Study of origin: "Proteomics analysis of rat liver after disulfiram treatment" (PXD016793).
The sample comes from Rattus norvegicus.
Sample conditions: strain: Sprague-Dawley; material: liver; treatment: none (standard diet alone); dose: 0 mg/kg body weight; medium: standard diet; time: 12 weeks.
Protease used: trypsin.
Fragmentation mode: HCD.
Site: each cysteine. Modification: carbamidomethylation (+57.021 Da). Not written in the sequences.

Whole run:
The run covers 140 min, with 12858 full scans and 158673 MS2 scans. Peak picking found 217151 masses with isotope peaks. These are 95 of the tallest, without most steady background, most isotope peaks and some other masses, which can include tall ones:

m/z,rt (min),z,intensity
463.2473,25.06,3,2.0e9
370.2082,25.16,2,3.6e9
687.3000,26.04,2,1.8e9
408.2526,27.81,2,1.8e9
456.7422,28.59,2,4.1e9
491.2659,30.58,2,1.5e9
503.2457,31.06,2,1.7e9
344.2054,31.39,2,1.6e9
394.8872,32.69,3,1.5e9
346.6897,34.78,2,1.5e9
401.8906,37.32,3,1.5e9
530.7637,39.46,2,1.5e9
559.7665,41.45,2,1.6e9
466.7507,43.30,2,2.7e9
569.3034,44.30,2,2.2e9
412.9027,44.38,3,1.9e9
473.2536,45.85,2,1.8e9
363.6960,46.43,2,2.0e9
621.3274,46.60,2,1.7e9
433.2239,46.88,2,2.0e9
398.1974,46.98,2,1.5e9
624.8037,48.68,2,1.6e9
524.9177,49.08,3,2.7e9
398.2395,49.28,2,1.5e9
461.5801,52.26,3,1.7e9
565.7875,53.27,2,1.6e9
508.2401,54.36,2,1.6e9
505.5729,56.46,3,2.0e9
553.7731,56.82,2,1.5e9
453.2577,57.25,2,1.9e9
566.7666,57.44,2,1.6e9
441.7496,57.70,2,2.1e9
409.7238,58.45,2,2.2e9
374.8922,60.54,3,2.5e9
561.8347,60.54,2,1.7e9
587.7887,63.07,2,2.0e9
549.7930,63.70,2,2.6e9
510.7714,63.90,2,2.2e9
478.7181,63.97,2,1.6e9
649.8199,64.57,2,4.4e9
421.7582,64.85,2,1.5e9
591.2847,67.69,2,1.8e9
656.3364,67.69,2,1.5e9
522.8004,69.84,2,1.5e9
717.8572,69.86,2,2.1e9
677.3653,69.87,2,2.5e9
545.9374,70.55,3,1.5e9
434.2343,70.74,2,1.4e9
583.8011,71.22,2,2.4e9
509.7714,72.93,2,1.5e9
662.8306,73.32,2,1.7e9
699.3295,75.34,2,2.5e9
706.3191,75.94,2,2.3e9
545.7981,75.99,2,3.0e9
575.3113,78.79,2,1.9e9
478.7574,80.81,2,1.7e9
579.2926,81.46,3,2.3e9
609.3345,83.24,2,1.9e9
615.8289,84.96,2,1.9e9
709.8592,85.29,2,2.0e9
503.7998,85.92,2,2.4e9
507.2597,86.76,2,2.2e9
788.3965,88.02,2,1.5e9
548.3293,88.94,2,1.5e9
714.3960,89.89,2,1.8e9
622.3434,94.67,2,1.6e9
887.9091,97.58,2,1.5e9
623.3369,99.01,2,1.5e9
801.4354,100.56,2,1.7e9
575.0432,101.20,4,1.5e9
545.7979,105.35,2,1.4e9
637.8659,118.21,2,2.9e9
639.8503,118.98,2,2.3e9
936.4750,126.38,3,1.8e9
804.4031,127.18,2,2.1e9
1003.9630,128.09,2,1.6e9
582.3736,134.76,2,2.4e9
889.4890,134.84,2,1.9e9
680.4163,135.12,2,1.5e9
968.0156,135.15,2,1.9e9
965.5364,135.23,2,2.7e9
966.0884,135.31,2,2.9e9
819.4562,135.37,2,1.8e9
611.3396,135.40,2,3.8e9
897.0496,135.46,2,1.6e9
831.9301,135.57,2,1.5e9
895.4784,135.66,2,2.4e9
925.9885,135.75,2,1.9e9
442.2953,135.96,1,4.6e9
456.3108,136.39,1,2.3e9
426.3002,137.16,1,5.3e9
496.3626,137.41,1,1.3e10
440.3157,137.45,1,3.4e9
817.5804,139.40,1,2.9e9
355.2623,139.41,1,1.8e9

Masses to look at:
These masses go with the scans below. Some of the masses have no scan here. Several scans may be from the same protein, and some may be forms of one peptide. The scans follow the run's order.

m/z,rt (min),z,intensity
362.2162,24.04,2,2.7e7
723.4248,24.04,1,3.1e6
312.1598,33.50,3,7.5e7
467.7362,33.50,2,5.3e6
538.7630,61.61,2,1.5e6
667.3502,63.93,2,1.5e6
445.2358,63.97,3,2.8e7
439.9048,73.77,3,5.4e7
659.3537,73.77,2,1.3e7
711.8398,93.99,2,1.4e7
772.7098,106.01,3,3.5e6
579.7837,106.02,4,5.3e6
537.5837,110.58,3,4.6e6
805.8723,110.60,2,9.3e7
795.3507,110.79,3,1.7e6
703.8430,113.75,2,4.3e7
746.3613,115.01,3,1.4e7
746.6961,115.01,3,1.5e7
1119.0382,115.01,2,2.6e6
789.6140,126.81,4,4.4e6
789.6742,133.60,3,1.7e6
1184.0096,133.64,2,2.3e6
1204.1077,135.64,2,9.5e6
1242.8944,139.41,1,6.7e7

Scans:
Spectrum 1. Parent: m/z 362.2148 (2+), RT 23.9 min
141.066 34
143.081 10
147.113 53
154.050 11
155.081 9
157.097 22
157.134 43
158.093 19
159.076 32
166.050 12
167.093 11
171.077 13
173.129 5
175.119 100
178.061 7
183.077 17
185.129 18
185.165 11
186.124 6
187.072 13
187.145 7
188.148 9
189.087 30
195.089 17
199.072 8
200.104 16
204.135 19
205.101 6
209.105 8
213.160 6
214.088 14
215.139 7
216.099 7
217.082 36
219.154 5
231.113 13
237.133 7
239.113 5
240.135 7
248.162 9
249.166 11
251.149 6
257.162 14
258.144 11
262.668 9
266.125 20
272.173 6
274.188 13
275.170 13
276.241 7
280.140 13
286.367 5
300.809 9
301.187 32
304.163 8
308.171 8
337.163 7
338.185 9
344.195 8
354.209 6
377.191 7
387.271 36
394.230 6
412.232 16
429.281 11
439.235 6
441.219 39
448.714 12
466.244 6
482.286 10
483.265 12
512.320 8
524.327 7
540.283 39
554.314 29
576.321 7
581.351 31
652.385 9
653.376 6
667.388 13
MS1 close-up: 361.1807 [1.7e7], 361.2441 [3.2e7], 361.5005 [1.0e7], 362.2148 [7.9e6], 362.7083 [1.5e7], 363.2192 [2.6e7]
Explained peaks: 175.119 is y1 +R, 274.188 is y2 +V, 387.271 is y3 +L, 524.327 is y4 +H, 262.668 is y4²⁺, 581.351 is y5 +G, 652.385 is y6 +A, 143.081 is b2 +AA, 200.104 is b3 +G, 337.163 is b4 +H, 158.093 is y1-NH3, 257.162 is y2-NH3, 266.125 is int(AGH), 308.171 is int(GHL)
Putative peptide: AAGHLVR (90%)
From: Sarcosine dehydrogenase, mitochondrial (Sardh, Q64380) (or a close relative)

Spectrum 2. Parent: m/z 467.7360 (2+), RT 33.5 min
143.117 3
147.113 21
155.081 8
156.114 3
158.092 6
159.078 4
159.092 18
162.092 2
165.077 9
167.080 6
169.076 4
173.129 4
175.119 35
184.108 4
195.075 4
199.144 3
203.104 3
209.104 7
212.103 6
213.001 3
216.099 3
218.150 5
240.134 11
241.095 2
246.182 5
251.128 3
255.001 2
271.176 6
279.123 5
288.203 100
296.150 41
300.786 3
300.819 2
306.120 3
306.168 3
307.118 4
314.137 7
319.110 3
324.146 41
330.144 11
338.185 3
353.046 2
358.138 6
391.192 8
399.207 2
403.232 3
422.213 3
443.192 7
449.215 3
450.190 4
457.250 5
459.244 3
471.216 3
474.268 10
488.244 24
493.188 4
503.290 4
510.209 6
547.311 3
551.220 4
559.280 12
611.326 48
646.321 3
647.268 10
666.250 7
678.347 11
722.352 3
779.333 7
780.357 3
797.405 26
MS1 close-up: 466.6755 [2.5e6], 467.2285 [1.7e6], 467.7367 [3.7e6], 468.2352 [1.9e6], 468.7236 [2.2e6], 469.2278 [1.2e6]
Explained peaks: 175.119 is y1 +R, 288.203 is y2 +L, 403.232 is y3 +D, 474.268 is y4 +A, 611.326 is y5 +H, 306.168 is y5²⁺, 797.405 is y6 +W, 399.207 is y6²⁺, 324.146 is b2 +HW, 647.268 is b5 +HAD, 158.092 is y1-NH3, 271.176 is y2-NH3, 443.192 is b3-H2O, 296.150 is a2, 209.104 is int(HA), 510.209 is int(WHAD), 159.092 is Imm-W
Putative peptide: HWHADLR (99%)
From: Sarcosine dehydrogenase, mitochondrial (Sardh, Q64380)

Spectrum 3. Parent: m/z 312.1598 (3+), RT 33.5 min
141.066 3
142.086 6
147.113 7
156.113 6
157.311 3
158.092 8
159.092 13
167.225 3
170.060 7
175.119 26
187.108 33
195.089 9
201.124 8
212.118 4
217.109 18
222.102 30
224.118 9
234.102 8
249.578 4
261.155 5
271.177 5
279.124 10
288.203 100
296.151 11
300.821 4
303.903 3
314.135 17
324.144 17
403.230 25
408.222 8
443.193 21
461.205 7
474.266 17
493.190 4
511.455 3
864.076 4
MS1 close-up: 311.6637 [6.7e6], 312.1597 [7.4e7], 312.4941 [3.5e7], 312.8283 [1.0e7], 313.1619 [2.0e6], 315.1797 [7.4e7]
Same neutral mass as scan 2, in a different charge state and at about the same time. Recurring here: scan 2's b2, y1, y2, y3 and y4.
Explained peaks: 175.119 is y1 +R, 288.203 is y2 +L, 403.230 is y3 +D, 474.266 is y4 +A, 324.144 is b2 +HW, 461.205 is b3 +H, 158.092 is y1-NH3, 271.177 is y2-NH3, 443.193 is b3-H2O, 222.102 is b3-H2O²⁺, 296.151 is a2, 159.092 is Imm-W
Putative peptide: HWHADLR (99%)
From: Sarcosine dehydrogenase, mitochondrial (Sardh, Q64380)

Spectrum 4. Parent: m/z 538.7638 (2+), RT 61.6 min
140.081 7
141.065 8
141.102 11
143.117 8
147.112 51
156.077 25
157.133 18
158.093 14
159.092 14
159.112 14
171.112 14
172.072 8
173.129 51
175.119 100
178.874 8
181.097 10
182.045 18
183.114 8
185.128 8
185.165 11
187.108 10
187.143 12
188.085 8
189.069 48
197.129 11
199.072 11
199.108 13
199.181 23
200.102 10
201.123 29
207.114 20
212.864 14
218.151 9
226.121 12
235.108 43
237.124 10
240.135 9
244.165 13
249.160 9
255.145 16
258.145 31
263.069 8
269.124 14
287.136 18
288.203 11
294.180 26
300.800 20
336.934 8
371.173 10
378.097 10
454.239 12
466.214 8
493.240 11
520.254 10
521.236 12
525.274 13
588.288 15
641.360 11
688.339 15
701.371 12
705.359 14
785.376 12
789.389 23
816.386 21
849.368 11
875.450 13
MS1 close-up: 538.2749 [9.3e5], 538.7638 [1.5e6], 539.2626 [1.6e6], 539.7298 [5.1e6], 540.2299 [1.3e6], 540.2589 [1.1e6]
Explained peaks: 156.077 is y1 +H, 255.145 is y2 +V, 454.239 is y4 +AQ, 525.274 is y5 +A, 688.339 is y6 +Y, 789.389 is y7 +T, 189.069 is b2 +MG, 371.173 is b4-H2O
Putative peptide: MGVTYAAQVH (90%)
From: Sarcosine dehydrogenase, mitochondrial (Sardh, Q64380)

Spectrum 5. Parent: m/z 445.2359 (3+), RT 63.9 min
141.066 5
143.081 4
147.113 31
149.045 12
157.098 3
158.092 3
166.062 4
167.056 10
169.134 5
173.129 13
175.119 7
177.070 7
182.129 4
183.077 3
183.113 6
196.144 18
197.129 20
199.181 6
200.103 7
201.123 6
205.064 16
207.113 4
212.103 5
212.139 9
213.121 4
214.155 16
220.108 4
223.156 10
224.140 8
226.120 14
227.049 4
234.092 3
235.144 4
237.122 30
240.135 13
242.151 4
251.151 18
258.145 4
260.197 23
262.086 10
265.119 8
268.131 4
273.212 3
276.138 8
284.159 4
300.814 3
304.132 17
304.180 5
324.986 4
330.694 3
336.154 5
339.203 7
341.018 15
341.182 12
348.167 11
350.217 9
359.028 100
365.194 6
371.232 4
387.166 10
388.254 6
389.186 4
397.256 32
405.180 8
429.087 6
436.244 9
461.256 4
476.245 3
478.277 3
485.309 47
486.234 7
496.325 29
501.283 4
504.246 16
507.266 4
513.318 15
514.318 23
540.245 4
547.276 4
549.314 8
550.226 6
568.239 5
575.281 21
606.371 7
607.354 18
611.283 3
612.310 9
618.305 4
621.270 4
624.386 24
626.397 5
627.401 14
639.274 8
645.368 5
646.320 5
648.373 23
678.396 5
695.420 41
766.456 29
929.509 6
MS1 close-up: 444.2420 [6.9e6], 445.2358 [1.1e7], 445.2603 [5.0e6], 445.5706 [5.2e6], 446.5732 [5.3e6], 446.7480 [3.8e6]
Explained peaks: 147.113 is y1 +K, 260.197 is y2 +L, 397.256 is y3 +H, 496.325 is y4 +V, 624.386 is y5 +Q, 695.420 is y6 +A, 766.456 is y7 +A, 205.064 is b2 +M(ox)G, 304.132 is b3 +V, 405.180 is b4 +T, 568.239 is b5 +Y, 639.274 is b6 +A, 607.354 is y5-NH3, 304.180 is y5-NH3²⁺, 678.396 is y6-NH3, 141.066 is b2-CH4SO, 240.135 is b3-CH4SO, 341.182 is b4-CH4SO, 387.166 is b4-H2O, 504.246 is b5-CH4SO, 575.281 is b6-CH4SO, 621.270 is b6-H2O, 646.320 is b7-CH4SO, 177.070 is a2, 276.138 is a3, 540.245 is a5, 611.283 is a6, 258.145 is int(GVT), 336.154 is int(TYA), 350.217 is int(VHL), 365.194 is int(QVH), 478.277 is int(QVHL)
Putative peptide: M(ox)GVTYAAQVHLK (99%)
From: Sarcosine dehydrogenase, mitochondrial (Sardh, Q64380)

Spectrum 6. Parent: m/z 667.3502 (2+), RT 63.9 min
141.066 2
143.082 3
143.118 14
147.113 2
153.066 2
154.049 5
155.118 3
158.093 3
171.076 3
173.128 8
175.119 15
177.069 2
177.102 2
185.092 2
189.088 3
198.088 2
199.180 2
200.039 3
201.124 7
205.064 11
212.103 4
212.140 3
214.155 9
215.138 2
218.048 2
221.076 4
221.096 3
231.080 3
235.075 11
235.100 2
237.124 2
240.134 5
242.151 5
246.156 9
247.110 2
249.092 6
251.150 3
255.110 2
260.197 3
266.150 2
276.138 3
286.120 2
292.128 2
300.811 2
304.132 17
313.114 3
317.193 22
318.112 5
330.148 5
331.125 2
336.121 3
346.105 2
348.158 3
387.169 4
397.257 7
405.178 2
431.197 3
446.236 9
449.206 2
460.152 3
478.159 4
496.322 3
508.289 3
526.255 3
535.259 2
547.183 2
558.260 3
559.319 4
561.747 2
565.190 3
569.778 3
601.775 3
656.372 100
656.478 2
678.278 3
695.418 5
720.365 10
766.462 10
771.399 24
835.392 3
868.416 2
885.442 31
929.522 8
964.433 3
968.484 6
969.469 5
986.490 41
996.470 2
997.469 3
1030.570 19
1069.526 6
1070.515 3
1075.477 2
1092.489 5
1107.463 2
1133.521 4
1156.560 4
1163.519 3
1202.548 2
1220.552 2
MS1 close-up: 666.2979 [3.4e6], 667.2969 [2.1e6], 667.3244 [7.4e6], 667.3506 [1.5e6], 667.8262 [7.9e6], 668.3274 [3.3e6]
Same neutral mass as scan 5, in a different charge state and at about the same time. Shared peaks include scan 5's b3, b4, y1, y2, y3, y4, y6 and y7.
Explained peaks: 147.113 is y1 +K, 260.197 is y2 +L, 397.257 is y3 +H, 496.322 is y4 +V, 695.418 is y6 +AQ, 766.462 is y7 +A, 929.522 is y8 +Y, 1030.570 is y9 +T, 205.064 is b2 +M(ox)G, 304.132 is b3 +V, 405.178 is b4 +T, 141.066 is b2-CH4SO, 240.134 is b3-CH4SO, 286.120 is b3-H2O, 387.169 is b4-H2O, 177.069 is a2, 276.138 is a3
Putative peptide: M(ox)GVTYAAQVHLK (99%)
From: Sarcosine dehydrogenase, mitochondrial (Sardh, Q64380)
Probable co-eluting peptide: LSM(ox)TNDPLEAAR (2+), giving 175.119 is y1, 201.124 is b2, 246.156 is y2, 317.193 is y3, 348.158 is b3, 446.236 is y4, 449.206 is b4, 559.319 is y5, 656.372 is y6, 678.278 is b6, 771.399 is y7, 885.442 is y8, 986.490 is y9, 1133.521 is y10, 1220.552 is y11

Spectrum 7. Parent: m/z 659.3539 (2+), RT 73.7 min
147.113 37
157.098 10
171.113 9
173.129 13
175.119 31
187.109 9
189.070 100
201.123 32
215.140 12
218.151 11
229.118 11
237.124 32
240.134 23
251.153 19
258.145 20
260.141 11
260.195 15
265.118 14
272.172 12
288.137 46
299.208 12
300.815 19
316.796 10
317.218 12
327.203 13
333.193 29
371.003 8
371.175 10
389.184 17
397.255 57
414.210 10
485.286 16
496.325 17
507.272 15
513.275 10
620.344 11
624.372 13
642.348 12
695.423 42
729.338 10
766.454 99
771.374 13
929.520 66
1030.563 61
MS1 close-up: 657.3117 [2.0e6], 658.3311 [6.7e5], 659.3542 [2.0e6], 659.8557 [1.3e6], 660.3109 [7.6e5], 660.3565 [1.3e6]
Against scan 6, this peptide measures about 15.99 Da lighter. The peaks in common include that scan's y1, y2, y3, y4, y6, y7, y8 and y9. Shifted by that mass: scan 6's b2 to 189.070, b3 to 288.137, b4 to 389.184.
Explained peaks: 147.113 is y1 +K, 260.195 is y2 +L, 397.255 is y3 +H, 496.325 is y4 +V, 624.372 is y5 +Q, 695.423 is y6 +A, 766.454 is y7 +A, 929.520 is y8 +Y, 1030.563 is y9 +T, 189.070 is b2 +MG, 288.137 is b3 +V, 389.184 is b4 +T, 507.272 is y9-NH3²⁺, 371.175 is b4-H2O, 260.141 is a3, 157.098 is int(GV), 173.129 is int(VT-CO), 201.123 is int(VT), 237.124 is int(TY-CO), 240.134 is int(GVT-H2O), 258.145 is int(GVT), 265.118 is int(TY)
Putative peptide: MGVTYAAQVHLK (99%)
From: Sarcosine dehydrogenase, mitochondrial (Sardh, Q64380)

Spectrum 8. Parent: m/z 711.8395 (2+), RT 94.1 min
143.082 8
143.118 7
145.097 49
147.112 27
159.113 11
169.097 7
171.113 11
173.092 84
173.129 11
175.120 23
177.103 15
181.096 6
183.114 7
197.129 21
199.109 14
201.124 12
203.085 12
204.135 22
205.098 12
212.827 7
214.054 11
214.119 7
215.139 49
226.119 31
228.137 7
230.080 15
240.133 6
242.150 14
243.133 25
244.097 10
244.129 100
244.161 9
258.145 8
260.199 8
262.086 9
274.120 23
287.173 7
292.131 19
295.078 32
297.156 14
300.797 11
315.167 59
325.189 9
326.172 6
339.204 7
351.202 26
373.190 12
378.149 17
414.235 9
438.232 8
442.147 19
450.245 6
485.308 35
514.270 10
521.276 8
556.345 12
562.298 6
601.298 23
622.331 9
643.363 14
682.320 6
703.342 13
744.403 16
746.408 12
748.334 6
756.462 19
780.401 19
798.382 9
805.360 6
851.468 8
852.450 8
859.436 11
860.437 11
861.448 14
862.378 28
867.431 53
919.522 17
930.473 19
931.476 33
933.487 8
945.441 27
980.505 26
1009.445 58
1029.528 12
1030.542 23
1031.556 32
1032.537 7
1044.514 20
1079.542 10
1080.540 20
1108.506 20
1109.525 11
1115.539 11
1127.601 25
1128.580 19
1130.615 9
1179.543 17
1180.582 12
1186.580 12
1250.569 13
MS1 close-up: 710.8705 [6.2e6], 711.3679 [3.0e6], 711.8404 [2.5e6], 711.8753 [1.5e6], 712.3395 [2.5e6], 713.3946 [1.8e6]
Explained peaks: 147.112 is y1 +K, 204.135 is y2 +G, 351.202 is y3 +F, 514.270 is y4 +Y, 601.298 is y5 +S, 748.334 is y6 +M(ox), 862.378 is y7 +N, 1009.445 is y8 +F, 1108.506 is y9 +V, 1179.543 is y10 +A, 1250.569 is y11 +A, 173.092 is b2 +TA, 244.129 is b3 +A, 315.167 is b4 +A, 414.235 is b5 +V, 798.382 is y7-CH4SO, 945.441 is y8-CH4SO, 1044.514 is y9-CH4SO, 226.119 is b3-H2O, 297.156 is b4-H2O, 805.360 is b8-NH3, 145.097 is a2, 287.173 is a4, 214.119 is int(AAA), 242.150 is int(AAV)
Putative peptide: TAAAVFNM(ox)SYFGK (99%)
From: Sarcosine dehydrogenase, mitochondrial (Sardh, Q64380)
Probable co-eluting peptide: M(ox)M(ox)FLSSATAFQR (2+), giving 175.120 is y1, 295.078 is b2, 442.147 is b3, 450.245 is y3, 622.331 is y5, 780.401 is y7, 867.431 is y8

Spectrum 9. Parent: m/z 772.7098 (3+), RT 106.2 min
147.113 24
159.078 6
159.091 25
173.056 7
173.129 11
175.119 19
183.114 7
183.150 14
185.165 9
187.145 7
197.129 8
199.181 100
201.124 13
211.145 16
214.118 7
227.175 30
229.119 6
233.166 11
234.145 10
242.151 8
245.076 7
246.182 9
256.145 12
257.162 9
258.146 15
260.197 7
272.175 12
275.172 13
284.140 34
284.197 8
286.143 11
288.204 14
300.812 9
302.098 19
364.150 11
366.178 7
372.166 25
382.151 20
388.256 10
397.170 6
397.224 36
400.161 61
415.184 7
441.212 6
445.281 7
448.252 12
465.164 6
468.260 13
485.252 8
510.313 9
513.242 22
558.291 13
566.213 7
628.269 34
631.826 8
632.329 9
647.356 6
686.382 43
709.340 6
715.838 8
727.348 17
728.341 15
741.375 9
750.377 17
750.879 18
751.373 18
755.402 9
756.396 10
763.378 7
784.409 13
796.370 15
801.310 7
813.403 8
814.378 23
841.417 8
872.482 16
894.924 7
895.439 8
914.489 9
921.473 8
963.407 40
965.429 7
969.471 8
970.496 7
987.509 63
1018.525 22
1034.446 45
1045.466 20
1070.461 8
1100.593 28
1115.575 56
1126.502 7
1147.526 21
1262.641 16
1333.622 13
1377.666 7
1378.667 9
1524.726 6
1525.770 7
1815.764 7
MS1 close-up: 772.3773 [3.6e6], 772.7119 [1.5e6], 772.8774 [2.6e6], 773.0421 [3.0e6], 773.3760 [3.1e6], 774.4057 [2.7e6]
Explained peaks: 147.113 is y1 +K, 275.172 is y2 +Q, 388.256 is y3 +I, 647.356 is y5 +CV, 784.409 is y6 +H, 921.473 is y7 +H, 1018.525 is y8 +P, 1115.575 is y9 +P, 558.291 is y9²⁺, 1262.641 is y10 +F, 631.826 is y10²⁺, 1377.666 is y11 +D, 1524.726 is y12 +F, 813.403 is y13²⁺ +T, 894.924 is y14²⁺ +Y, 1045.466 is y17²⁺ +GDE, 227.175 is b2 +LL, 284.197 is b3 +G, 257.162 is y2-H2O, 258.146 is y2-NH3, 199.181 is a2, 302.098 is int(GDE), 364.150 is int(TFD), 415.184 is int(LGDE), 465.164 is int(GDEY), 632.329 is y10²⁺ isotope, 1378.667 is y11 isotope
Putative peptide: LLGDEYTFDFPPHHCVIQK (99%)
From: Sarcosine dehydrogenase, mitochondrial (Sardh, Q64380)

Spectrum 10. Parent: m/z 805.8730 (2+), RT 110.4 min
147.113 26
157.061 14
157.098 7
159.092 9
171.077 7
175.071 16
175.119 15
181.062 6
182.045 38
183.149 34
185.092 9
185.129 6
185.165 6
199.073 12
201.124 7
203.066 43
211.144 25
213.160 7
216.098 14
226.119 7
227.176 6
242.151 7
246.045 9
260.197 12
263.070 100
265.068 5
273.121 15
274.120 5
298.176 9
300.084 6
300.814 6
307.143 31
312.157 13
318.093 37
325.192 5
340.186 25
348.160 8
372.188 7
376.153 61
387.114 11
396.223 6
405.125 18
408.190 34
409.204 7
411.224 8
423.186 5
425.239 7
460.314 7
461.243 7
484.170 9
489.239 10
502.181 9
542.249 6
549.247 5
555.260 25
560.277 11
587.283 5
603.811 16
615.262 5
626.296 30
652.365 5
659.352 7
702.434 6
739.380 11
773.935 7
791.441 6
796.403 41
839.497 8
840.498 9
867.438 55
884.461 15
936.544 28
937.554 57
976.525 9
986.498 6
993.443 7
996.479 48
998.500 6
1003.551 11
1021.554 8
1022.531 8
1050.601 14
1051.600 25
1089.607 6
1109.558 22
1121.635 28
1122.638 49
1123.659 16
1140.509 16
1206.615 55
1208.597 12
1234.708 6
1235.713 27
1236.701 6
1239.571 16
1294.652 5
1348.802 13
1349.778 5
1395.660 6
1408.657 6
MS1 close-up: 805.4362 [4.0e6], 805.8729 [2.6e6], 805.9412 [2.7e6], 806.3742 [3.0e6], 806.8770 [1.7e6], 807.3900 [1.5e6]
Explained peaks: 147.113 is y1 +K, 307.143 is y2 +C, 408.190 is y3 +T, 555.260 is y4 +F, 626.296 is y5 +A, 739.380 is y6 +L, 796.403 is y7 +G, 867.438 is y8 +A, 996.479 is y9 +E, 1109.558 is y10 +L, 1206.615 is y11 +P, 603.811 is y11²⁺, 203.066 is b2 +SD, 318.093 is b3 +D, 405.125 is b4 +S, 502.181 is b5 +P, 615.262 is b6 +L, 300.084 is b3-H2O, 387.114 is b4-H2O, 484.170 is b5-H2O, 175.071 is a2, 242.151 is int(AGL), 298.176 is int(SPL), 340.186 is int(PLE), 411.224 is int(PLEA)
Putative peptide: SDDSPLEAGLAFTCK (99%)
From: Sarcosine dehydrogenase, mitochondrial (Sardh, Q64380)
Probable co-eluting peptide: DM(ox)LLANPHELSLLK (2+), giving 260.197 is y2, 263.070 is b2, 376.153 is b3, 460.314 is y4, 489.239 is b4, 560.277 is b5, 702.434 is y6, 839.497 is y7, 936.544 is y8, 1121.635 is y10, 1234.708 is y11

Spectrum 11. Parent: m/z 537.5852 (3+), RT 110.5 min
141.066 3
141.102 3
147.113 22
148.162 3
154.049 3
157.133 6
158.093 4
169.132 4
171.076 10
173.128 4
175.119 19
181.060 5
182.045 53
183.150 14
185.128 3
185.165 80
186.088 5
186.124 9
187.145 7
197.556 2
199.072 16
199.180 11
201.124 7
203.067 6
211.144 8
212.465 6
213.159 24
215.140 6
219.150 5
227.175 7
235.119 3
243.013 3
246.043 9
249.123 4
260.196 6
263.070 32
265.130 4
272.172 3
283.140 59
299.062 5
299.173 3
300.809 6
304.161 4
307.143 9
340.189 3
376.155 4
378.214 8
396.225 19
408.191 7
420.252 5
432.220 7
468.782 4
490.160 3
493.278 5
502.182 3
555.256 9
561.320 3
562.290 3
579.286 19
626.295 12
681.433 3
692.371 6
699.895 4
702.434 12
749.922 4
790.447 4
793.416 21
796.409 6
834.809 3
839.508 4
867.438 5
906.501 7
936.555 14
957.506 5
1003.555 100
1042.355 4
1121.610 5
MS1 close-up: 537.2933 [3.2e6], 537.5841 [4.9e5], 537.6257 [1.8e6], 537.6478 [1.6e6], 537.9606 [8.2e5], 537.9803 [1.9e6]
Same neutral mass as scan 10, at another charge and at about the same time. Recurring here: scan 10's b5, y1, y2, y3, y4, y5, y7 and y8.
Explained peaks: 147.113 is y1 +K, 307.143 is y2 +C, 408.191 is y3 +T, 555.256 is y4 +F, 626.295 is y5 +A, 796.409 is y7 +GL, 867.438 is y8 +A, 203.067 is b2 +SD, 502.182 is b5 +DSP
Putative peptide: SDDSPLEAGLAFTCK (90%)
From: Sarcosine dehydrogenase, mitochondrial (Sardh, Q64380)

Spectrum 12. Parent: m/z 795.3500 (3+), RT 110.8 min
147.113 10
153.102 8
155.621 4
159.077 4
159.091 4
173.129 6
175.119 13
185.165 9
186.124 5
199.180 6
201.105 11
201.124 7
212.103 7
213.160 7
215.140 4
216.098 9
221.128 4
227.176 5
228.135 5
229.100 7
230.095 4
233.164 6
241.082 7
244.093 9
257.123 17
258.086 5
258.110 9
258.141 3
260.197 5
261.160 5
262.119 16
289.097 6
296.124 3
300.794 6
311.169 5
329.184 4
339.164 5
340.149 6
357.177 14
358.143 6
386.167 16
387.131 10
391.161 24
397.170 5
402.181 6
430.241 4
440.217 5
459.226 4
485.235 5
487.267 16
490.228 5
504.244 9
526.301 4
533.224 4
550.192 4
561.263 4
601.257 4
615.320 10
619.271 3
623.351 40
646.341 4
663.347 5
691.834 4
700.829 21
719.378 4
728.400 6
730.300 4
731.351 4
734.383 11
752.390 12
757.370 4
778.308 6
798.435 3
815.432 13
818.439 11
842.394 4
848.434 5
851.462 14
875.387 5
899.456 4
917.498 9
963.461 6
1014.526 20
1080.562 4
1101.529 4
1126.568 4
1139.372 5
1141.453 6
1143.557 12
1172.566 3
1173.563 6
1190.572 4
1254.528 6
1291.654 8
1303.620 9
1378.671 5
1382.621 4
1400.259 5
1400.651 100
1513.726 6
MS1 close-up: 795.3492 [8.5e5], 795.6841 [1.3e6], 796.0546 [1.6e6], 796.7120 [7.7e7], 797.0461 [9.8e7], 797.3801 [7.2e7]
Explained peaks: 175.119 is y1 +R, 430.241 is y4 +PAS, 487.267 is y5 +G, 615.320 is y6 +Q, 728.400 is y7 +I, 815.432 is y8 +S, 289.097 is b2 +CQ, 402.181 is b3 +L, 533.224 is b4 +M, 1139.372 is b9
Putative peptide: CQLMDCSEDLGM(ox)LSIQGPASR (85%) / anything else (15%)
From: Sarcosine dehydrogenase, mitochondrial (Sardh, Q64380)

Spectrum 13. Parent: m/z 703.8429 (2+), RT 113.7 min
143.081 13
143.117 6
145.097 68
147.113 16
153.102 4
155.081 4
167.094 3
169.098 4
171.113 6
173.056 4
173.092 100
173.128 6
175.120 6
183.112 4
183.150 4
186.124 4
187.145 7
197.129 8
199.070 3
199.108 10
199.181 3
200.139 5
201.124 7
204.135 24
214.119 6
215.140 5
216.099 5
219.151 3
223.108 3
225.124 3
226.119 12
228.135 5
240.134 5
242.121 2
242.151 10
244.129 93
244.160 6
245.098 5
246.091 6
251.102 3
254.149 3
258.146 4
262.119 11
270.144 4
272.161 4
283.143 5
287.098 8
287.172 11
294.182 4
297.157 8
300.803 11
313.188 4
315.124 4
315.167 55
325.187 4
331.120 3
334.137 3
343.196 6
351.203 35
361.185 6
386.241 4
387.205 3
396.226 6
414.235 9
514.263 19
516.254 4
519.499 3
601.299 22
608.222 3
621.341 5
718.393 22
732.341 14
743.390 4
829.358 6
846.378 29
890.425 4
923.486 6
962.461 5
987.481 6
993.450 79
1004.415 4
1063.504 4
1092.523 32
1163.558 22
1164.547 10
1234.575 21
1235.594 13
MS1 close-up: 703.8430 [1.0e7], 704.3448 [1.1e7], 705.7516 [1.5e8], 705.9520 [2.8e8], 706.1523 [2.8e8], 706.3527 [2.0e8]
Against scan 8, this peptide measures about 15.99 Da lighter. The peaks in common include scan 8's b3, b4, b5, y1, y2, y3, y4 and y5. Moved by the same mass: scan 8's y6 to 732.341, y7 to 846.378, y8 to 993.450, y9 to 1092.523, y10 to 1163.558.
Explained peaks: 147.113 is y1 +K, 204.135 is y2 +G, 351.203 is y3 +F, 514.263 is y4 +Y, 601.299 is y5 +S, 732.341 is y6 +M, 846.378 is y7 +N, 993.450 is y8 +F, 1092.523 is y9 +V, 1163.558 is y10 +A, 173.092 is b2 +TA, 244.129 is b3 +A, 315.167 is b4 +A, 414.235 is b5 +V, 186.124 is y2-H2O, 829.358 is y7-NH3, 155.081 is b2-H2O, 226.119 is b3-H2O, 297.157 is b4-H2O, 396.226 is b5-H2O, 145.097 is a2, 287.172 is a4, 386.241 is a5, 143.081 is int(AA), 143.117 is int(AV-CO), 171.113 is int(AV), 214.119 is int(AAA), 223.108 is int(SY-CO), 242.151 is int(AAV), 246.091 is int(NM), 251.102 is int(SY), 262.119 is int(FN), 313.188 is int(AAAV), 361.185 is int(VFN)
Putative peptide: TAAAVFNMSYFGK (99%)
From: Sarcosine dehydrogenase, mitochondrial (Sardh, Q64380)

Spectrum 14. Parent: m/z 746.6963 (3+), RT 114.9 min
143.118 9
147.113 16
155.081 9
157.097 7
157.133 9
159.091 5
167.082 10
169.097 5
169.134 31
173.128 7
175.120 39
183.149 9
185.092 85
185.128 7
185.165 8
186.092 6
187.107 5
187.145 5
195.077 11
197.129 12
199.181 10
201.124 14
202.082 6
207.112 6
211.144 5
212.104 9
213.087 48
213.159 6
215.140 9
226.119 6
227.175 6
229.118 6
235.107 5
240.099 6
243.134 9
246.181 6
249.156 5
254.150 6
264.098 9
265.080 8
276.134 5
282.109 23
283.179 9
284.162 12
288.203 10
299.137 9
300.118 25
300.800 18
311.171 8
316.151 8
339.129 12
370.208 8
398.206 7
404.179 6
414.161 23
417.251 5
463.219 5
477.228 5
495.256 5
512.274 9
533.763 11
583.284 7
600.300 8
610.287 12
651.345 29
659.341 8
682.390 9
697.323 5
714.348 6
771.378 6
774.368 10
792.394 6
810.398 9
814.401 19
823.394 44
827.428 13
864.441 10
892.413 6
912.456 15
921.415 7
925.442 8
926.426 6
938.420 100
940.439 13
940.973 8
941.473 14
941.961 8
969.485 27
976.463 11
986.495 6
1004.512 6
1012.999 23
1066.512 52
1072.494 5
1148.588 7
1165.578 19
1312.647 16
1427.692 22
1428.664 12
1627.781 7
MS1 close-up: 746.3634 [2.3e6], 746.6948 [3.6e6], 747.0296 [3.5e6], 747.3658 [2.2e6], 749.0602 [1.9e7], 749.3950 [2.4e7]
Explained peaks: 175.120 is y1 +R, 417.251 is y3 +LE, 651.345 is y5 +YA, 823.394 is y7 +GD, 938.420 is y8 +N(deam), 1066.512 is y9 +K, 533.763 is y9²⁺, 1165.578 is y10 +V, 1312.647 is y11 +F, 1427.692 is y12 +D, 714.348 is y12²⁺, 1627.781 is y14 +SL, 814.401 is y14²⁺, 912.456 is y16²⁺ +PV, 940.973 is y17²⁺ +G, 969.485 is y18²⁺ +G, 1012.999 is y19²⁺ +S, 213.087 is b2 +DP, 300.118 is b3 +S, 414.161 is b5 +GG, 610.287 is b7 +PV, 697.323 is b8 +S, 810.398 is b9 +L, 1072.494 is b11 +DF, 195.077 is b2-H2O, 282.109 is b3-H2O, 339.129 is b4-H2O, 792.394 is b9-H2O, 185.092 is a2, 155.081 is int(GP), 157.133 is int(AL-CO), 169.097 is int(VS-H2O), 169.134 is int(PV-CO), 173.128 is int(SL-CO), 185.128 is int(AL), 187.107 is int(VS), 197.129 is int(PV), 201.124 is int(SL), 202.082 is int(SGG), 207.112 is int(YA-CO), 212.104 is int(GGP), 215.140 is int(LE-CO), 229.118 is int(LD), 235.107 is int(YA), 243.134 is int(LE), 254.150 is int(GPV), 284.162 is int(PVS), 299.137 is int(PSGG), 311.171 is int(GGPV), 316.151 is int(SLD), 463.219 is int(SLDF), 495.256 is int(PSGGPV), 512.274 is int(PVSLD), 659.341 is int(PVSLDF), 941.473 is y17²⁺ isotope
Putative peptide: DPSGGPVSLDFVKN(deam)GDYALER with an M+1 precursor (90%)
From: Sarcosine dehydrogenase, mitochondrial (Sardh, Q64380)

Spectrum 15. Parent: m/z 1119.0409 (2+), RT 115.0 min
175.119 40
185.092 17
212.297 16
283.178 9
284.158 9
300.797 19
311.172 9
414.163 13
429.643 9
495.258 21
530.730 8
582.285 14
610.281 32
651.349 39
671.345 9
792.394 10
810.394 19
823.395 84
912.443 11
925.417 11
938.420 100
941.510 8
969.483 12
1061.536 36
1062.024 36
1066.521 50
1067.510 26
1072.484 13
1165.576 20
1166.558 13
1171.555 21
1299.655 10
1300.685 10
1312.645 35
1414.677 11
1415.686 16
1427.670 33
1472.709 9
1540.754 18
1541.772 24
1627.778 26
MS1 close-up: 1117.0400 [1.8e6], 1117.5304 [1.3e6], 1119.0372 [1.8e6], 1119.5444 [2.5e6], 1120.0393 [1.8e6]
Explained peaks: 175.119 is y1 +R, 651.349 is y5, 823.395 is y7 +GD, 938.420 is y8 +N(deam), 1066.521 is y9 +K, 1165.576 is y10 +V, 1312.645 is y11 +F, 1427.670 is y12 +D, 1540.754 is y13 +L, 1627.778 is y14 +S, 969.483 is y18²⁺, 1061.536 is y20²⁺ +PS, 414.163 is b5, 610.281 is b7 +PV, 810.394 is b9 +SL, 925.417 is b10 +D, 1072.484 is b11 +F, 1171.555 is b12 +V, 1299.655 is b13 +K, 1414.677 is b14 +N(deam), 792.394 is b9-H2O, 185.092 is a2, 582.285 is a7, 284.158 is int(PVS), 311.172 is int(GGPV), 495.258 is int(PSGGPV), 1415.686 is b14 isotope
Putative peptide: DPSGGPVSLDFVKN(deam)GDYALER (99%)
From: Sarcosine dehydrogenase, mitochondrial (Sardh, Q64380)

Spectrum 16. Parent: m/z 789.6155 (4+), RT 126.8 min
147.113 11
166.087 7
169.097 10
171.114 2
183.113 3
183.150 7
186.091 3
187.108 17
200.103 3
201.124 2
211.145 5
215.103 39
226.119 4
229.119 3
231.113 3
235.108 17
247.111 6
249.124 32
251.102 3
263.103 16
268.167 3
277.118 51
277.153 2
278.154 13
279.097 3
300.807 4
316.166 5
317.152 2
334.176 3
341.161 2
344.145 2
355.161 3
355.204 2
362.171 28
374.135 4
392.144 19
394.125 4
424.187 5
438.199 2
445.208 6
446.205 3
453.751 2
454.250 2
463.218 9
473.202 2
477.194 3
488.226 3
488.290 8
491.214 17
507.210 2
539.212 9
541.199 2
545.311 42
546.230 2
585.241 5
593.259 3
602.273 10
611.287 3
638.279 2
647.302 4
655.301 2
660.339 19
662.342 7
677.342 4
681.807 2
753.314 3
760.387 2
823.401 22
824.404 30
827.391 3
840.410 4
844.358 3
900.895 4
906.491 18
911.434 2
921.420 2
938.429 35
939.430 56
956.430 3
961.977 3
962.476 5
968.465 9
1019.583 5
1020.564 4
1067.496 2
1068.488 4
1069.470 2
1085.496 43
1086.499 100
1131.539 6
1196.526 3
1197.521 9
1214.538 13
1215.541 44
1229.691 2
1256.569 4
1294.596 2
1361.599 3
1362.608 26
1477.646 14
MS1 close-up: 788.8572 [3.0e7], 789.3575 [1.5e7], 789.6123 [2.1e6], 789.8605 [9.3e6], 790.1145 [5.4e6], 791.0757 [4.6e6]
Explained peaks: 147.113 is y1 +K, 355.204 is y3 +AH, 677.342 is y6 +GHQ, 840.410 is y7 +Y, 911.434 is y8 +A, 968.465 is y9 +G, 1131.539 is y10 +Y, 1294.596 is y11 +Y, 844.358 is y14²⁺ +DYD, 900.895 is y15²⁺ +L, 341.161 is b3 +PGW, 488.226 is b4 +F, 602.273 is b5 +N, 827.391 is b7 +PQ, 956.430 is b8 +E, 1256.569 is b11 +TAQ, 823.401 is y7-NH3, 585.241 is b5-NH3, 938.429 is b8-H2O
Putative peptide: PGWFNPQETAQVLDYDYYGAYGHQAHK (90%)
From: Sarcosine dehydrogenase, mitochondrial (Sardh, Q64380)

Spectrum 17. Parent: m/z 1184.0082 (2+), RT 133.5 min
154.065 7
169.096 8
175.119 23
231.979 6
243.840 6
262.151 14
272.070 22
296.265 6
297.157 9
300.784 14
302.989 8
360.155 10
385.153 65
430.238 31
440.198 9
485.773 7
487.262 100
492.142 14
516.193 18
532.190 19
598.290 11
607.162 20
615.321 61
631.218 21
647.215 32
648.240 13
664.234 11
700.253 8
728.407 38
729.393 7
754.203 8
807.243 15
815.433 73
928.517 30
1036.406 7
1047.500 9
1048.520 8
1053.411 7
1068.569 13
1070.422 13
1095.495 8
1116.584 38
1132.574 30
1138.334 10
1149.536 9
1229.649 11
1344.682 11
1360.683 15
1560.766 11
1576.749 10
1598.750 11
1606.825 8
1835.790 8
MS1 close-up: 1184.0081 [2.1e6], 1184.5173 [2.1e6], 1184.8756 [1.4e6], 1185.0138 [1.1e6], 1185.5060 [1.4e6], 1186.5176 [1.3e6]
Compared with scan 12, this peptide measures about 17.03 Da lighter. Shared peaks include that scan's y1, y4, y5, y6, y7 and y8. Moved by the same mass: that scan's b2 to 272.070, b3 to 385.153.
Explained peaks: 175.119 is y1 +R, 262.151 is y2 +S, 430.238 is y4 +PA, 487.262 is y5 +G, 615.321 is y6 +Q, 728.407 is y7 +I, 815.433 is y8 +S, 928.517 is y9 +L, 1116.584 is y11 +GM, 1229.649 is y12 +L, 1344.682 is y13 +D, 1560.766 is y15 +SE, 1835.790 is y17 +DC, 272.070 is b2 +CQ(-nh3), 385.153 is b3 +L, 532.190 is b4 +M(ox), 647.215 is b5 +D, 807.243 is b6 +C, 1138.334 is b9 +SED, 598.290 is y6-NH3, 1095.495 is y20-NH3²⁺, 169.096 is int(PA), 492.142 is int(DCSE)
Putative peptide: CQ(-nh3)LM(ox)DCSEDLGMLSIQGPASR (75%) / anything else (25%)
From: Sarcosine dehydrogenase, mitochondrial (Sardh, Q64380), if the peptide is right

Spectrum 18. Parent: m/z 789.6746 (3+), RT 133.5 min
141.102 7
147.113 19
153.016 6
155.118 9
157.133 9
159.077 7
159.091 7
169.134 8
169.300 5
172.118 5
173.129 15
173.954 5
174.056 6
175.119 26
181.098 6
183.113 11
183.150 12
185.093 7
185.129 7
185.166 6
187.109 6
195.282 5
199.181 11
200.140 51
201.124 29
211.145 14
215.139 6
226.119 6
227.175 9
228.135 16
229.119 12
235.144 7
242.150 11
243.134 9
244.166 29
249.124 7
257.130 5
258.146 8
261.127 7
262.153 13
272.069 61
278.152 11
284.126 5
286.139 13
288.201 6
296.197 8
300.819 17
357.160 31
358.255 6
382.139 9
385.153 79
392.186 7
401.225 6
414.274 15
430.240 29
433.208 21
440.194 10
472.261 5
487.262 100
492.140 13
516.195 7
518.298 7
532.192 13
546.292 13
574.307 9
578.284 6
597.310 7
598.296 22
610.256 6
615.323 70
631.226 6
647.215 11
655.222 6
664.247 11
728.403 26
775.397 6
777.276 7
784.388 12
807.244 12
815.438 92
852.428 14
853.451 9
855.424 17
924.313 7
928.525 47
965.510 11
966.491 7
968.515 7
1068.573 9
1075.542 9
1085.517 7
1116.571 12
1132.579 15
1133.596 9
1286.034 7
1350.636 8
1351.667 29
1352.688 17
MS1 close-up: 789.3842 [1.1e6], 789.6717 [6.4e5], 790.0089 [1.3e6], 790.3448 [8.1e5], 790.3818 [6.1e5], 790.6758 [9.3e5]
Explained peaks: 175.119 is y1 +R, 262.153 is y2 +S, 430.240 is y4 +PA, 487.262 is y5 +G, 615.323 is y6 +Q, 728.403 is y7 +I, 815.438 is y8 +S, 928.525 is y9 +L, 1116.571 is y11 +GM, 272.069 is b2 +CQ(-nh3), 385.153 is b3 +L, 532.192 is b4 +M(ox), 647.215 is b5 +D, 807.244 is b6 +C, 597.310 is y6-H2O, 598.296 is y6-NH3, 357.160 is a3, 159.077 is int(AS), 173.129 is int(LS-CO), 183.113 is int(LS-H2O), 201.124 is int(LS), 226.119 is int(GPA), 229.119 is int(DL), 242.150 is int(IQ), 261.127 is int(LM(ox)), 286.139 is int(DLG), 492.140 is int(DCSE)
Putative peptide: CQ(-nh3)LM(ox)DCSEDLGMLSIQGPASR (40%) / CQ(-nh3)LMDCSEDLGM(ox)LSIQGPASR (35%) / anything else (25%)
Same sequence; the site is what is uncertain.
From: Sarcosine dehydrogenase, mitochondrial (Sardh, Q64380), if the peptide is right

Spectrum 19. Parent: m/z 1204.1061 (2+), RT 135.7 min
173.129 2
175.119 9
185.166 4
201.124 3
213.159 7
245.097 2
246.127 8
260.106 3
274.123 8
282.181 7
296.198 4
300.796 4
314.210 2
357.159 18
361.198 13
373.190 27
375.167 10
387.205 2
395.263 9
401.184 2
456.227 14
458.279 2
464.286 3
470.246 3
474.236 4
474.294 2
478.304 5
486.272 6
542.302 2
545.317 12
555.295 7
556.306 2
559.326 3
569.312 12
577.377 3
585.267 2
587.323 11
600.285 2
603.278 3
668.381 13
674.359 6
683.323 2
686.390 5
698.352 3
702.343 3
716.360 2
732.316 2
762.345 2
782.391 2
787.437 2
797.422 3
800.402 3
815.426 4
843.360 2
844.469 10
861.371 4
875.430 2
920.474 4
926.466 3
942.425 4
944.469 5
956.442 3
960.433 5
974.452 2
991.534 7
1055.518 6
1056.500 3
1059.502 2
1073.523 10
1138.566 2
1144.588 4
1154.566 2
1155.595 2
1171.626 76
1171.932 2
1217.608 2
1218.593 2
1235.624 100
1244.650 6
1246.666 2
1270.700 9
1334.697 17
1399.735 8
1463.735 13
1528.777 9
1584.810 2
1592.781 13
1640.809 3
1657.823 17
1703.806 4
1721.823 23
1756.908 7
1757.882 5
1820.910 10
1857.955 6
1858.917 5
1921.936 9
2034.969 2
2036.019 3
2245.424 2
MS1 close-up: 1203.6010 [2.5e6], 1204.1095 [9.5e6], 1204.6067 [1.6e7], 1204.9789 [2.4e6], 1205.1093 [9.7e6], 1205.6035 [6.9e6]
Explained peaks: 175.119 is y1 +R, 361.198 is y2 +W, 545.317 is y4 +AI, 674.359 is y5 +E, 787.437 is y6 +L, 844.469 is y7 +G, 991.534 is y8 +F, 1138.566 is y9 +M(ox), 1235.624 is y10 +P, 1334.697 is y11 +V, 1463.735 is y12 +E, 1592.781 is y13 +E, 1721.823 is y14 +E, 1820.910 is y15 +V, 1921.936 is y16 +T, 213.159 is b2 +LV, 373.190 is b3 +C, 486.272 is b4 +L, 587.323 is b5 +T, 686.390 is b6 +V, 815.426 is b7 +E, 944.469 is b8 +E, 1073.523 is b9 +E, 1171.626 is y10-CH4SO, 1217.608 is y10-H2O, 1218.593 is y10-NH3, 1270.700 is y11-CH4SO, 1399.735 is y12-CH4SO, 1528.777 is y13-CH4SO, 1657.823 is y14-CH4SO, 1703.806 is y14-H2O, 569.312 is b5-H2O, 668.381 is b6-H2O, 797.422 is b7-H2O, 926.466 is b8-H2O, 1055.518 is b9-H2O, 1154.566 is b10-H2O, 185.166 is a2, 458.279 is a4, 559.326 is a5, 173.129 is int(TV-CO), 201.124 is int(TV), 245.097 is int(PM(ox)), 246.127 is int(CL-CO), 260.106 is int(VC), 274.123 is int(CL), 357.159 is int(CLT-H2O), 375.167 is int(CLT), 474.236 is int(VCLT)
Putative peptide: LVCLTVEEEVPM(ox)FGLEAIWR (99%)
From: Sarcosine dehydrogenase, mitochondrial (Sardh, Q64380)

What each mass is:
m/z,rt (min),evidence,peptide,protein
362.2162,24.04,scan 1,AAGHLVR,Sardh (or a close relative)
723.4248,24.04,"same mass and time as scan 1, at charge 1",AAGHLVR,Sardh (or a close relative)
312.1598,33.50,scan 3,HWHADLR,Sardh
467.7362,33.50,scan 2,HWHADLR,Sardh
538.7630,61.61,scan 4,MGVTYAAQVH,Sardh
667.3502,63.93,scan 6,M(ox)GVTYAAQVHLK,Sardh
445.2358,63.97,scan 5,M(ox)GVTYAAQVHLK,Sardh
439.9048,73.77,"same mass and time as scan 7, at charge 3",MGVTYAAQVHLK,Sardh
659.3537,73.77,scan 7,MGVTYAAQVHLK,Sardh
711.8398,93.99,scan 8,TAAAVFNM(ox)SYFGK,Sardh
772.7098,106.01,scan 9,LLGDEYTFDFPPHHCVIQK,Sardh
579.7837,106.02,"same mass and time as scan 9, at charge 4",LLGDEYTFDFPPHHCVIQK,Sardh
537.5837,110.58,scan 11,SDDSPLEAGLAFTCK,Sardh
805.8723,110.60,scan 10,SDDSPLEAGLAFTCK,Sardh
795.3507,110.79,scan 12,CQLMDCSEDLGM(ox)LSIQGPASR,Sardh
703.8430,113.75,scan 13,TAAAVFNMSYFGK,Sardh
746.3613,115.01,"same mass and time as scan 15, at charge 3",DPSGGPVSLDFVKN(deam)GDYALER,Sardh
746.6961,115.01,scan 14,DPSGGPVSLDFVKN(deam)GDYALER with an M+1 precursor,Sardh
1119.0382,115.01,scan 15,DPSGGPVSLDFVKN(deam)GDYALER,Sardh
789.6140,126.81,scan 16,PGWFNPQETAQVLDYDYYGAYGHQAHK,Sardh
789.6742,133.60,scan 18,CQ(-nh3)LM(ox)DCSEDLGMLSIQGPASR (only a guess),"Sardh, if the peptide is right"
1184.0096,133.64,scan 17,CQ(-nh3)LM(ox)DCSEDLGMLSIQGPASR (uncertain),"Sardh, if the peptide is right"
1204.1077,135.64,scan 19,LVCLTVEEEVPM(ox)FGLEAIWR,Sardh
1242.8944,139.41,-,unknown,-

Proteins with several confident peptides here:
- Scans 1, 2, 3, 4, 5, 6, 7, 8, 9, 10, 11, 12, 13, 14, 15, 16 and 19: 11 peptides of Sarcosine dehydrogenase, mitochondrial (Sardh, Q64380). These scans cover residues 509-535, 542-560, 567-579, 672-692, 718-724, 780-801, 826-845 and 873-905 of its 919 residues. 1 of the peptides could also come from a close relative. Scans 17 and 18 may belong here too.